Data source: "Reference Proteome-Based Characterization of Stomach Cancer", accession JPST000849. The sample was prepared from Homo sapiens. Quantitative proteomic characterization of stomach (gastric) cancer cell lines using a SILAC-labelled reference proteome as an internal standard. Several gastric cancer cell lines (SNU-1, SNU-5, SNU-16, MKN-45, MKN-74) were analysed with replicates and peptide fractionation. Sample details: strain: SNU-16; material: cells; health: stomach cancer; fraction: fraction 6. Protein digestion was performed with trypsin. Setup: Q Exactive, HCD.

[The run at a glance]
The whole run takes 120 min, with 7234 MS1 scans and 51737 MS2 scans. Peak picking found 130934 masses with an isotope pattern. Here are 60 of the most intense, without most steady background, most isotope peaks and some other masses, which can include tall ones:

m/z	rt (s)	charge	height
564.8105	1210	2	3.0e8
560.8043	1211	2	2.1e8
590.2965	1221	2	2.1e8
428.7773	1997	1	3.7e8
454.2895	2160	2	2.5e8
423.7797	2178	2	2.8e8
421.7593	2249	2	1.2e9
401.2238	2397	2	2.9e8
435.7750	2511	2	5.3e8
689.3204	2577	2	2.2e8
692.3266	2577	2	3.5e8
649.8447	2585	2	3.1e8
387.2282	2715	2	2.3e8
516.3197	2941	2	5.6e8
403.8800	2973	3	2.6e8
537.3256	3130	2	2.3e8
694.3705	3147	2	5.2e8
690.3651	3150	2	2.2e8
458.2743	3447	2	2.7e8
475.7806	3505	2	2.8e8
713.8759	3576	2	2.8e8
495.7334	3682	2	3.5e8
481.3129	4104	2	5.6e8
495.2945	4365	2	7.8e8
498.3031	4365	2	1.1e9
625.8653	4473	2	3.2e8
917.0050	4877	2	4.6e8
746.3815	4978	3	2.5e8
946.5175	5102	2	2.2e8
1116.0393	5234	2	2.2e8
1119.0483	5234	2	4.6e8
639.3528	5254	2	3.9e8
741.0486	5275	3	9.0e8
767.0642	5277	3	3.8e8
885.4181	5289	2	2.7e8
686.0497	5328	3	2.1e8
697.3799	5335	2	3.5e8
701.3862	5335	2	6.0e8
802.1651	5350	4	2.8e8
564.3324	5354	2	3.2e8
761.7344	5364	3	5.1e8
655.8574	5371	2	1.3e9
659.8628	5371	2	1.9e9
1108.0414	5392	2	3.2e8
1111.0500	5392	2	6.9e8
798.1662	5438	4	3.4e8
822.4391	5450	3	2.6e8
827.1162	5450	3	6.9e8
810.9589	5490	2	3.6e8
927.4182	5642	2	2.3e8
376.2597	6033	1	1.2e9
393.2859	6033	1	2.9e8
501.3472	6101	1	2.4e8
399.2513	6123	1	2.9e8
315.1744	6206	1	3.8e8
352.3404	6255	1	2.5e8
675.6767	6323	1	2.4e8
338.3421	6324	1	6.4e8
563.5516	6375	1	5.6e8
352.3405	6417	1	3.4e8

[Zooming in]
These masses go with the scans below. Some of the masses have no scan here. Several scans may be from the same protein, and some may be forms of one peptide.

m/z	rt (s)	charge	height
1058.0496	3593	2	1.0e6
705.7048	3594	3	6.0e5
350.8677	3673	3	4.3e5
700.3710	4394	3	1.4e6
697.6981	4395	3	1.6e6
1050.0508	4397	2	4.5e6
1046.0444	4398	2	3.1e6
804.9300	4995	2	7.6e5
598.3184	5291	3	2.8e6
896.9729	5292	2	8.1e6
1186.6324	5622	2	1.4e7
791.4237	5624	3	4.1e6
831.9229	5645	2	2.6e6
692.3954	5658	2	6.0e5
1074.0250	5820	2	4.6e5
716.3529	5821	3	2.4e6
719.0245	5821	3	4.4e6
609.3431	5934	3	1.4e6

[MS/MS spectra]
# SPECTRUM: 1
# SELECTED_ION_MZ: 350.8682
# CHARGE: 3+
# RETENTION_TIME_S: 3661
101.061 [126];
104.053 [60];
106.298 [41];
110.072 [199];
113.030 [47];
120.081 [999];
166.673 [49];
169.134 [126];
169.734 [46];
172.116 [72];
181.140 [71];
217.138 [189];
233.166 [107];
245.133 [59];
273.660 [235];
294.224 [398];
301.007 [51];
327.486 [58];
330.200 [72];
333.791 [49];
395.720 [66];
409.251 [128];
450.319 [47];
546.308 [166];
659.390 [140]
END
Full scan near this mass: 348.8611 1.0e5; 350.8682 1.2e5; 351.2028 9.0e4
Assignments: 120.081 = imm(F); 294.224 = y2; 273.660 = y4++; 110.072 = imm(H); 217.138 = internal IM-CO; 546.308 = y4; 659.390 = y5; 409.251 = y3; 233.166 = a2; 330.200 = y5++; 181.140 = y1; 395.720 = y6++; 104.053 = imm(M); 245.133 = internal IM
Ranked matches:
1) FIMLHDIR[Label:13C(6)]: 0.99

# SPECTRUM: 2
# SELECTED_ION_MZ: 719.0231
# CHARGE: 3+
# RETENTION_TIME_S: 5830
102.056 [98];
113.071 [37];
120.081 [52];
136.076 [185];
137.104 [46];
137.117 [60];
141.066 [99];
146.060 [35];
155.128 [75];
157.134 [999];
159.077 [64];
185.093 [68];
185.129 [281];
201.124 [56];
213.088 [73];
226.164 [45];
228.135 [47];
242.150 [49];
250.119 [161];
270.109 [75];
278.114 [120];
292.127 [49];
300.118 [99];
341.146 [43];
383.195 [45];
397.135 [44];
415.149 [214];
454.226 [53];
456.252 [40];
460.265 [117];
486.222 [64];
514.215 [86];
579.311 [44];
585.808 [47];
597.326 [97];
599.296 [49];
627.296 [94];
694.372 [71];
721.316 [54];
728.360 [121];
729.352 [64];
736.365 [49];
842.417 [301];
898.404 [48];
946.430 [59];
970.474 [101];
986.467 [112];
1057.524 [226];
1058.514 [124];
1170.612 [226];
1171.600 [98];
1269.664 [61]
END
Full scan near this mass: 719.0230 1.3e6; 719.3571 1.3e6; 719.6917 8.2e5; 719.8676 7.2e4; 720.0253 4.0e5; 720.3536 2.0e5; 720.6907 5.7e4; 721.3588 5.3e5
Assignments: 157.134 = a2; 842.417 = y15++; 185.129 = b2; 1170.612 = y10; 1057.524 = y9; 415.149 = internal PDSD; 728.360 = y6; 460.265 = y4; 970.474 = y8; 141.066 = internal GT-H2O; 300.118 = internal PDS; 102.056 = imm(E); 597.326 = y5; 627.296 = internal PDSDVL; 514.215 = internal PDSDV; 155.128 = y1; 213.088 = internal PD; 185.093 = internal PD-CO; 159.077 = internal GT; 1269.664 = y11; 137.117 = y1-H2O; 201.124 = internal LS; 454.226 = b5-H2O; 120.081 = imm(F); 736.365 = y13++; 242.150 = b3; 898.404 = y16-NH3++; 585.808 = y10++; 226.164 = y2; 579.311 = y5-H2O
Ranked matches:
1) AIGTEPDSDVLSEIMHSFAK[Label:13C(6)15N(2)]: 0.99

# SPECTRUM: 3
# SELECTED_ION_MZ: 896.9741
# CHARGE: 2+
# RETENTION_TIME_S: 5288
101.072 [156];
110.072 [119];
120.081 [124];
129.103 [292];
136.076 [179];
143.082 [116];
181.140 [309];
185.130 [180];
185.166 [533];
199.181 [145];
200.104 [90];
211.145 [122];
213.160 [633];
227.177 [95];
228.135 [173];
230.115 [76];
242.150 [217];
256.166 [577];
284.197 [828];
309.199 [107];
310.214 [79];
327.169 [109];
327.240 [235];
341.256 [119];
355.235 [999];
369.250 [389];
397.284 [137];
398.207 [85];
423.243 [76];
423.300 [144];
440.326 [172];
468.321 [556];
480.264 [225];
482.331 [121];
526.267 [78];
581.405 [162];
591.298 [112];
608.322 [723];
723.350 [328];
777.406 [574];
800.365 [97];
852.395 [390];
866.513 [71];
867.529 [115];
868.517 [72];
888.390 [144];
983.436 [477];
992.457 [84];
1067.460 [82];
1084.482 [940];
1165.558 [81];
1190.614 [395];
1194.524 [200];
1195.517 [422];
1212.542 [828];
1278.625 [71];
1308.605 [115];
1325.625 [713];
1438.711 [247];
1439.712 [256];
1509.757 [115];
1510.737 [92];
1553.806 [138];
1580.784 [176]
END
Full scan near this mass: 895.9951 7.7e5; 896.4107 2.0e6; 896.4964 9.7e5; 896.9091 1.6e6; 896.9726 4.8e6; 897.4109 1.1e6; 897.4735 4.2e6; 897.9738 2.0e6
Assignments: 355.235 = b4; 1084.482 = y9; 1212.542 = y10; 284.197 = b3; 608.322 = y5; 1325.625 = y11; 213.160 = b2; 256.166 = internal IAA; 468.321 = b5; 185.166 = a2; 983.436 = y8; 1195.517 = y10-NH3; 852.395 = y7; 369.250 = internal IAAL; 723.350 = y6; 181.140 = y1; 1439.712 = y12 isotope; 1438.711 = y12; 327.240 = a4; 480.264 = y4; 242.150 = internal LQ; 1194.524 = y10-H2O; 185.130 = internal IA; 1580.784 = y14; 440.326 = a5; 581.405 = b6; 101.072 = imm(Q); 199.181 = internal LL-CO; 143.082 = internal AA; 1308.605 = y11-NH3; 1509.757 = y13; 591.298 = y5-NH3; 309.199 = y2; 227.177 = internal LL; 1067.460 = y9-NH3; 423.243 = y3; 230.115 = internal QT
Ranked matches:
1) VIAALLQTMEDQGNQR[Label:13C(6)]: 0.99

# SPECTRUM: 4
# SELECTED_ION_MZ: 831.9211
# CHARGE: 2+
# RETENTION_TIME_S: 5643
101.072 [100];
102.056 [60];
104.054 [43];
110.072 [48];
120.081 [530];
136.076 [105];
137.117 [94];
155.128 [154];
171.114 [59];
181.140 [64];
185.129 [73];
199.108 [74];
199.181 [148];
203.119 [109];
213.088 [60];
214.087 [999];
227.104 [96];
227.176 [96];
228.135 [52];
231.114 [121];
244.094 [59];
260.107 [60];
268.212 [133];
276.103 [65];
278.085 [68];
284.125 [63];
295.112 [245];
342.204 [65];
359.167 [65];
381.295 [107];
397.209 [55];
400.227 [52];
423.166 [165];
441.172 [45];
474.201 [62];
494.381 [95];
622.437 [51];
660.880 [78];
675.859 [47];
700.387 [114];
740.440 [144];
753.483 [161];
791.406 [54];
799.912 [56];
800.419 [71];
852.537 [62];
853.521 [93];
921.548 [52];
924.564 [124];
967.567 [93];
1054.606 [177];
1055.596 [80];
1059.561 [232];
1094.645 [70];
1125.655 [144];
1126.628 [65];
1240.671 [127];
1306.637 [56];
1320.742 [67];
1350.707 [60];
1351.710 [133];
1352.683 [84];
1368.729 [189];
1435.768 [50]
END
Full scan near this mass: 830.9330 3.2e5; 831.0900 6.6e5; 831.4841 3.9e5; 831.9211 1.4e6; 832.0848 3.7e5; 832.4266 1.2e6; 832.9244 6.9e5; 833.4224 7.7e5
Assignments: 120.081 = imm(F); 295.112 = b2; 1368.729 = y12; 1054.606 = y9; 423.166 = b3; 753.483 = y6; 155.128 = y1; 1125.655 = y10; 1351.710 = y12-NH3; 268.212 = y2; 1240.671 = y11; 231.114 = b2-CH4SO; 381.295 = y3; 101.072 = imm(Q); 494.381 = y4; 137.117 = y1-H2O; 967.567 = y8; 474.201 = b4-CH4SO; 852.537 = y7; 1350.707 = y12-H2O; 622.437 = y5; 675.859 = y12-H2O++; 104.054 = imm(M)
Ranked matches:
1) FM[Oxidation]QDASDVMQLLLK[Label:13C(6)15N(2)]: 0.99

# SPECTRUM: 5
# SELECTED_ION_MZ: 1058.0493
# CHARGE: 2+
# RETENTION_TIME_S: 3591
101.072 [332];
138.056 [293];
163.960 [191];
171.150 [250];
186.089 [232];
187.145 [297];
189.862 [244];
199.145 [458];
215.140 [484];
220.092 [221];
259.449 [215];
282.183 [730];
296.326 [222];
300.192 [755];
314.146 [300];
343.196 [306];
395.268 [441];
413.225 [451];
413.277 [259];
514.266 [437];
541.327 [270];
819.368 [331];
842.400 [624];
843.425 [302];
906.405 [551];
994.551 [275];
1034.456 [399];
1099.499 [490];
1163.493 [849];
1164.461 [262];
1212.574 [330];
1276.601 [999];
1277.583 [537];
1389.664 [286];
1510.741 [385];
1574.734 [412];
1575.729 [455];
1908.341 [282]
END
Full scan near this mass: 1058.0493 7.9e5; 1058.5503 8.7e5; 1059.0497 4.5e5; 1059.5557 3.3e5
Assignments: 1276.601 = y13; 1163.493 = y12; 300.192 = b3; 282.183 = b3-H2O; 842.400 = y10-CH4SO; 906.405 = y10; 1099.499 = y12-CH4SO; 199.145 = b2; 1575.729 = y16 isotope; 413.225 = y5; 395.268 = b4-H2O; 514.266 = y6; 1574.734 = y16; 1034.456 = y11; 1510.741 = y16-CH4SO; 819.368 = y9; 343.196 = internal TLQ; 1389.664 = y14; 541.327 = b5; 413.277 = b4; 171.150 = a2
Ranked matches:
1) VVTLQGQIIEQSGTM[Oxidation]TGGGSK[Label:13C(6)15N(2)]: 0.99

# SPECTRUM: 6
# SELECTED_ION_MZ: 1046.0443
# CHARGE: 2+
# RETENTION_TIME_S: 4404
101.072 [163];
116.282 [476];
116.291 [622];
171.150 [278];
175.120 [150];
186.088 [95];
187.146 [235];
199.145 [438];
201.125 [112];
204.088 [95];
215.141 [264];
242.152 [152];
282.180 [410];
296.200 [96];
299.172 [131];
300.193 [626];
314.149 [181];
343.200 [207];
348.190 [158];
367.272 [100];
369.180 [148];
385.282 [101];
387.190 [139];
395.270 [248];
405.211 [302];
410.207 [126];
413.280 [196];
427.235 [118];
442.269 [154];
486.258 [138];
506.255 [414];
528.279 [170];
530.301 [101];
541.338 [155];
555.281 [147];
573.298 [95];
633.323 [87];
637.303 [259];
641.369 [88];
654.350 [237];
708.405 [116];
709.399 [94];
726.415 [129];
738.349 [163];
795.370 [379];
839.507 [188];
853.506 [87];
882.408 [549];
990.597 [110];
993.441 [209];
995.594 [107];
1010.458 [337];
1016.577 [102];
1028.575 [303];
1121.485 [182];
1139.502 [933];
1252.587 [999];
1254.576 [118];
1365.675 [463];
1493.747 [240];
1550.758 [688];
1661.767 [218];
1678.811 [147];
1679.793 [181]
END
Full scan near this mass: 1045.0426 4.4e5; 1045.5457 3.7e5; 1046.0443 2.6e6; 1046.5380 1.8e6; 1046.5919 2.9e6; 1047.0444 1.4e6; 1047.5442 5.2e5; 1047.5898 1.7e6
Compared with scan 5, the neutral mass is about 24.01 Da lighter. Recurring here: scan 5's b2, b3, b4 and b5. Shifted by that mass: that scan's y9 to 795.370, y10 to 882.408, y11 to 1010.458, y12 to 1139.502, y13 to 1252.587.
Assignments: 1252.587 = y13; 1139.502 = y12; 1550.758 = y16; 300.193 = b3; 882.408 = y10; 1365.675 = y14; 199.145 = b2; 506.255 = y6; 282.180 = b3-H2O; 795.370 = y9; 1010.458 = y11; 405.211 = y5; 171.150 = a2; 215.141 = internal TL; 637.303 = y7; 395.270 = b4-H2O; 1493.747 = y15; 187.146 = internal TL-CO; 1661.767 = y17-NH3; 993.441 = y11-NH3; 343.200 = internal TLQ; 413.280 = b4; 839.507 = b8; 1121.485 = y12-H2O; 314.149 = internal QGQ; 101.072 = imm(Q); 738.349 = y8; 348.190 = y4; 541.338 = b5; 442.269 = internal VTLQ; 242.152 = internal LQ; 1678.811 = y17; 299.172 = internal LQG; 726.415 = b7; 427.235 = internal LQGQ; 708.405 = b7-H2O; 201.125 = internal VT; 385.282 = a4; 186.088 = internal QG; 709.399 = b7-NH3
Ranked matches:
1) VVTLQGQIIEQSGTMTGGGSK: 0.99

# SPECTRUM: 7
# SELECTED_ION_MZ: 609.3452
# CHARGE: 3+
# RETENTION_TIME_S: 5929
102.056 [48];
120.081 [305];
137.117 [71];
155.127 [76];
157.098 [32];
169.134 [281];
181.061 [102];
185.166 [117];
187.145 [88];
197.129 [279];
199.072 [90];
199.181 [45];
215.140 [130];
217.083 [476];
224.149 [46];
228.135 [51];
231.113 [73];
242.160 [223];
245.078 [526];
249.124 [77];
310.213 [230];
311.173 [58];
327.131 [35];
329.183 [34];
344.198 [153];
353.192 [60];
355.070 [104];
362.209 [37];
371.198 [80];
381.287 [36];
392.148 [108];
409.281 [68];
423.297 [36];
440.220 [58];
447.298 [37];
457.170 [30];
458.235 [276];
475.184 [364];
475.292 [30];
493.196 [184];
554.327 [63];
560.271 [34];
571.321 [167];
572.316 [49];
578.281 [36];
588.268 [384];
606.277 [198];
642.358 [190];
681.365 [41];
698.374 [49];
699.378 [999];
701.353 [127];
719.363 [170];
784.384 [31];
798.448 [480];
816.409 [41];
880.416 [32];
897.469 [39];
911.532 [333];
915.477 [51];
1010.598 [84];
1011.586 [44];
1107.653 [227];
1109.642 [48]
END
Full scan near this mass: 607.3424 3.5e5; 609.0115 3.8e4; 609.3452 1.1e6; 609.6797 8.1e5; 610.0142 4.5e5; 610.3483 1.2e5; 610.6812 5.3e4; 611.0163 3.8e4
Assignments: 699.378 = y7; 245.078 = b2; 798.448 = y8; 217.083 = a2; 588.268 = b5-H2O; 475.184 = b4-H2O; 911.532 = y9; 120.081 = imm(F); 169.134 = internal PV-CO; 197.129 = internal PV; 458.235 = y4; 310.213 = internal IPV; 1107.653 = y11; 242.160 = y2; 606.277 = b5; 642.358 = y6; 493.196 = b4; 719.363 = b6; 571.321 = y5; 344.198 = internal FTI-H2O; 215.140 = internal TI; 701.353 = b6-H2O; 392.148 = b3; 187.145 = internal TI-CO; 1010.598 = y10; 371.198 = y3; 249.124 = internal FT; 155.127 = y1; 231.113 = internal FT-H2O; 137.117 = y1-H2O; 409.281 = internal PVLV; 554.327 = y11++; 353.192 = y3-H2O; 440.220 = y4-H2O; 228.135 = internal VGA; 915.477 = b8; 102.056 = imm(E); 1109.642 = b10-H2O; 224.149 = y2-H2O; 816.409 = b7; 681.365 = y7-H2O; 897.469 = b8-H2O; 362.209 = internal FTI; 423.297 = internal IIPV; 578.281 = a5; 329.183 = internal GALS; 157.098 = internal VG; 475.292 = internal FTII
Ranked matches:
1) DEFTIIPVLVGALSESK[Label:13C(6)15N(2)]: 0.90

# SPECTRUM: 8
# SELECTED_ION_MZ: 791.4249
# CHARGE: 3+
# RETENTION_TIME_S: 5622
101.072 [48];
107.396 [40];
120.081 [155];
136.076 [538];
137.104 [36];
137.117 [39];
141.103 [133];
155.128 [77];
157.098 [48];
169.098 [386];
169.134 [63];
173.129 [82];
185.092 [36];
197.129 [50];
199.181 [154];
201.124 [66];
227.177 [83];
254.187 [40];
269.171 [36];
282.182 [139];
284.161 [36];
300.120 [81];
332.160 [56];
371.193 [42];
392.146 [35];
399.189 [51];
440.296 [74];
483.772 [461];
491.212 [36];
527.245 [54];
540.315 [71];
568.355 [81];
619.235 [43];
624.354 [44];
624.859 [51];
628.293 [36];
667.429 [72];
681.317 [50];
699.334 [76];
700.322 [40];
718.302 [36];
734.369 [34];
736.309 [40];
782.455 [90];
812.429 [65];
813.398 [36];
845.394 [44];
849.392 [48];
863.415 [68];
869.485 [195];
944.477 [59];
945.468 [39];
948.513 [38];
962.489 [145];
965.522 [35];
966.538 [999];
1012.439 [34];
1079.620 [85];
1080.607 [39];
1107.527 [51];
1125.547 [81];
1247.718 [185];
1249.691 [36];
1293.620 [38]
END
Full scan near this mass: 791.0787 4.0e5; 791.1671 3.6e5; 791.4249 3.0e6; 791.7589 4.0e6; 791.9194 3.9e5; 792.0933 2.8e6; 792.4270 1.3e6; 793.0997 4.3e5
Assignments: 966.538 = y9; 136.076 = imm(Y); 483.772 = y9++; 169.098 = internal PA; 869.485 = y8; 1247.718 = y12; 120.081 = imm(F); 199.181 = a2; 962.489 = b9; 282.182 = internal PAL; 141.103 = internal PA-CO; 782.455 = y7; 1079.620 = y10; 227.177 = b2; 173.129 = internal LS-CO; 568.355 = y5; 300.120 = internal PSD; 1125.547 = b10; 155.128 = y1; 440.296 = y4; 667.429 = y6; 540.315 = y10++; 863.415 = b8; 201.124 = internal LS; 944.477 = b9-H2O; 332.160 = internal YPA; 527.245 = internal PSDVQ; 624.859 = y12++ isotope; 1107.527 = b10-H2O; 399.189 = internal PSDV; 157.098 = internal PS-CO; 101.072 = imm(Q); 845.394 = b8-H2O; 624.354 = y12++; 137.117 = y1-H2O; 1293.620 = b12; 948.513 = y9-H2O; 491.212 = internal FDEV; 185.092 = internal PS; 628.293 = internal PSDVQT; 392.146 = internal FDE; 734.369 = b7
Ranked matches:
1) LLSSAFDEVYPALPSDVQTAIK[Label:13C(6)15N(2)]: 0.99

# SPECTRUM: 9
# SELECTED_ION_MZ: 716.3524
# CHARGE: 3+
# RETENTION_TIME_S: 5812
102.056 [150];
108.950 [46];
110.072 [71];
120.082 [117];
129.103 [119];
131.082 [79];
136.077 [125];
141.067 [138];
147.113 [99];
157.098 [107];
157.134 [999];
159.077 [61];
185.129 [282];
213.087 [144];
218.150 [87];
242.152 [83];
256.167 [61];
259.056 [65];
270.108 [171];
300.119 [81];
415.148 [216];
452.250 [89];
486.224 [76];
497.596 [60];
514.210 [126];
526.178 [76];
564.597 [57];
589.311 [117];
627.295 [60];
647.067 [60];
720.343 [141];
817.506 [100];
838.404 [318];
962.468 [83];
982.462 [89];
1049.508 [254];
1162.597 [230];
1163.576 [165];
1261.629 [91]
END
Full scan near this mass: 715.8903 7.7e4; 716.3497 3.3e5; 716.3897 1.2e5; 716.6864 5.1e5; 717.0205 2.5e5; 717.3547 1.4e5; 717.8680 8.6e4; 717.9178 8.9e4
Relative to scan 2, the neutral mass is about 8.01 Da lighter. Recurring here: scan 2's b2 and b3. Shifted by that mass: scan 2's y1 to 147.113, y2 to 218.150, y4 to 452.250, y5 to 589.311, y6 to 720.343.
Assignments: 157.134 = a2; 838.404 = y15++; 185.129 = b2; 1049.508 = y9; 1162.597 = y10; 415.148 = internal PDSD; 102.056 = imm(E); 213.087 = internal PD; 720.343 = y6; 141.067 = internal GT-H2O; 129.103 = y1-H2O; 589.311 = y5; 120.082 = imm(F); 147.113 = y1; 452.250 = y4; 218.150 = y2; 242.152 = b3; 962.468 = y8; 300.119 = internal PDS; 131.082 = internal GT-CO; 110.072 = imm(H); 159.077 = internal GT; 627.295 = internal PDSDVL
Ranked matches:
1) AIGTEPDSDVLSEIMHSFAK: 0.99

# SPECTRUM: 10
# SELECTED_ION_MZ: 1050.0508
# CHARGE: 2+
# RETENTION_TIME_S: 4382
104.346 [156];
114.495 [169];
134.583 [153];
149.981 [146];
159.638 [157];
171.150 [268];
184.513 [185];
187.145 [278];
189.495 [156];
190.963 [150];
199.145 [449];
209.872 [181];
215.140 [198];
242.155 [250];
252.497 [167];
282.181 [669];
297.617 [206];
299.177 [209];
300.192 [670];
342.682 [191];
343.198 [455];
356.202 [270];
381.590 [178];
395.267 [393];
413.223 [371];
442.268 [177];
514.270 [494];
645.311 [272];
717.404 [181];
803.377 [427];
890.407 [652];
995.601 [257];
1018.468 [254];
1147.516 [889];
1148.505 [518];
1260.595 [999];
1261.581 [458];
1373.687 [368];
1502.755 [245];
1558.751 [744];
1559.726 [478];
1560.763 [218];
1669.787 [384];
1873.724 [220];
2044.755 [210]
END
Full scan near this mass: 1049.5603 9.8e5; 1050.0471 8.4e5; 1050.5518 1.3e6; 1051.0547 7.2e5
Against scan 6, the neutral mass is about 8.01 Da heavier. The peaks in common include that scan's b2 and b3. Shifted by that mass: that scan's y4 to 356.202, y5 to 413.223, y6 to 514.270, y7 to 645.311, y9 to 803.377.
Assignments: 1260.595 = y13; 1147.516 = y12; 1558.751 = y16; 300.192 = b3; 282.181 = b3-H2O; 890.407 = y10; 514.270 = y6; 343.198 = internal TLQ; 199.145 = b2; 803.377 = y9; 395.267 = b4-H2O; 1669.787 = y17-NH3; 413.223 = y5; 1373.687 = y14; 187.145 = internal TL-CO; 645.311 = y7; 356.202 = y4; 171.150 = a2; 1018.468 = y11; 242.155 = y2; 299.177 = y3; 215.140 = internal TL; 442.268 = internal VTLQ
Ranked matches:
1) VVTLQGQIIEQSGTMTGGGSK[Label:13C(6)15N(2)]: 0.99

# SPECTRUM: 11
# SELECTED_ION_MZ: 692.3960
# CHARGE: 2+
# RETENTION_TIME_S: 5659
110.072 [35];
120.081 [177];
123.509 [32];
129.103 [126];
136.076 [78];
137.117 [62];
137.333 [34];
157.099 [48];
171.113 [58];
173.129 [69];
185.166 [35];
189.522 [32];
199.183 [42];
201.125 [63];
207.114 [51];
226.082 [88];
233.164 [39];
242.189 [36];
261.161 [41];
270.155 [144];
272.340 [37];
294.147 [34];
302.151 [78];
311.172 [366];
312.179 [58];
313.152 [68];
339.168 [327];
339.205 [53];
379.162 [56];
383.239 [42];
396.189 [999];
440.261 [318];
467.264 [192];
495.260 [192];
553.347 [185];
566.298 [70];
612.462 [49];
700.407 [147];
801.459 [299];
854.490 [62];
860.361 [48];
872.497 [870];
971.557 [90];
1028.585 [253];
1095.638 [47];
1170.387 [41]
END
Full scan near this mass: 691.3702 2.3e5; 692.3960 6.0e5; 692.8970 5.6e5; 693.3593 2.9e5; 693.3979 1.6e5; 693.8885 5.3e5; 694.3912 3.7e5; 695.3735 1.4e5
Assignments: 396.189 = b4-NH3; 872.497 = y8; 339.168 = b3-NH3; 440.261 = y4; 801.459 = y7; 1028.585 = y10; 495.260 = b5-NH3; 553.347 = y5; 120.081 = imm(F); 700.407 = y6; 270.155 = y2; 129.103 = internal GV-CO; 971.557 = y9; 226.082 = b2-NH3; 566.298 = b6-NH3; 854.490 = y8-H2O; 137.117 = y1-H2O; 171.113 = internal IG; 157.099 = internal GV; 383.239 = y3; 261.161 = internal FI; 233.164 = internal FI-CO
Ranked matches:
1) QNIGVATFIGLDK[Label:13C(6)15N(2)]: 0.90

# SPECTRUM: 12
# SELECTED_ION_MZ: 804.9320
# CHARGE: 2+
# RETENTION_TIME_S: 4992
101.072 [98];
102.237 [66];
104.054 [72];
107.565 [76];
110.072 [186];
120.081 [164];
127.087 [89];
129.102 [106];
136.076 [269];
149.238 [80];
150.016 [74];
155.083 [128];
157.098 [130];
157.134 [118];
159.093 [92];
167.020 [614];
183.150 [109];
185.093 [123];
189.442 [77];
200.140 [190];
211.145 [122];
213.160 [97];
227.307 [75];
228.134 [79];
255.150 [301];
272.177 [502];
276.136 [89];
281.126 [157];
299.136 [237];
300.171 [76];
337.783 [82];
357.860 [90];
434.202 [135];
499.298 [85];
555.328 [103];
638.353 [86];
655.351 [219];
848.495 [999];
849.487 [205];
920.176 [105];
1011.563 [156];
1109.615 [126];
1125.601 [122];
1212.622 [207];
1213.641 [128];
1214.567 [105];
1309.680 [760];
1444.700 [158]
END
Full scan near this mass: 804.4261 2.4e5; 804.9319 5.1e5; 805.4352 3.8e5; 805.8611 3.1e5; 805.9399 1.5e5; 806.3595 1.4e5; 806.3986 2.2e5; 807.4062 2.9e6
Assignments: 848.495 = y7; 1309.680 = y11; 272.177 = a2; 136.076 = imm(Y); 299.136 = internal PSN; 655.351 = y11++; 1212.622 = y10; 200.140 = internal NI-CO; 281.126 = internal PSN-H2O; 1011.563 = y8; 157.098 = internal PS-CO; 185.093 = internal PS; 211.145 = internal IP; 1125.601 = y9; 183.150 = internal IP-CO; 159.093 = imm(W); 638.353 = y5; 228.134 = internal NI; 300.171 = b2
Ranked matches:
1) WIPSNYPITENIR[Label:13C(6)]: 0.99

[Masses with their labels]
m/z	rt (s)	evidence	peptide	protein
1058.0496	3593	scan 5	VVTLQGQIIEQSGTM[Oxidation]TGGGSK[Label:13C(6)15N(2)]	SMC4
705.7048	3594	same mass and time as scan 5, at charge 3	VVTLQGQIIEQSGTM[Oxidation]TGGGSK[Label:13C(6)15N(2)]	SMC4
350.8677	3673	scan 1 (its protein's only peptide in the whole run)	FIMLHDIR[Label:13C(6)]	TRAPPC2 (rests on one peptide)
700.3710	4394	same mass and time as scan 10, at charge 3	VVTLQGQIIEQSGTMTGGGSK[Label:13C(6)15N(2)]	SMC4
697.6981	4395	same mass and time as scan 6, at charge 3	VVTLQGQIIEQSGTMTGGGSK	SMC4
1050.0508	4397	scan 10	VVTLQGQIIEQSGTMTGGGSK[Label:13C(6)15N(2)]	SMC4
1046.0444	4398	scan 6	VVTLQGQIIEQSGTMTGGGSK	SMC4
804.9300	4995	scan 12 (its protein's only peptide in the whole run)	WIPSNYPITENIR[Label:13C(6)]	TTPAL (rests on one peptide)
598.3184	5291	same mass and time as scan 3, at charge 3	VIAALLQTMEDQGNQR[Label:13C(6)]	IPO5
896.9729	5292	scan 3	VIAALLQTMEDQGNQR[Label:13C(6)]	IPO5
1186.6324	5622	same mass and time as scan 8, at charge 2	LLSSAFDEVYPALPSDVQTAIK[Label:13C(6)15N(2)]	IPO5
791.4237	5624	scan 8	LLSSAFDEVYPALPSDVQTAIK[Label:13C(6)15N(2)]	IPO5
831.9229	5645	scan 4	FM[Oxidation]QDASDVMQLLLK[Label:13C(6)15N(2)]	IPO5
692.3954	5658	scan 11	QNIGVATFIGLDK[Label:13C(6)15N(2)]	SMC4
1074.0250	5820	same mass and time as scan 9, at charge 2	AIGTEPDSDVLSEIMHSFAK	IPO5
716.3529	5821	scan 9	AIGTEPDSDVLSEIMHSFAK	IPO5
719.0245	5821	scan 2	AIGTEPDSDVLSEIMHSFAK[Label:13C(6)15N(2)]	IPO5
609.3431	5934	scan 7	DEFTIIPVLVGALSESK[Label:13C(6)15N(2)]	MEMO1

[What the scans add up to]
- Scans 2, 3, 4, 8 and 9: 4 peptides of Importin-5 (IPO5, O00410). These scans cover residues 69-90, 442-457, 573-586 and 756-775 of its 1097 residues.
- Scans 5, 6, 10 and 11: 2 peptides of Structural maintenance of chromosomes protein 4 (SMC4, Q9NTJ3). These scans cover residues 661-673 and 737-757 of its 1288 residues.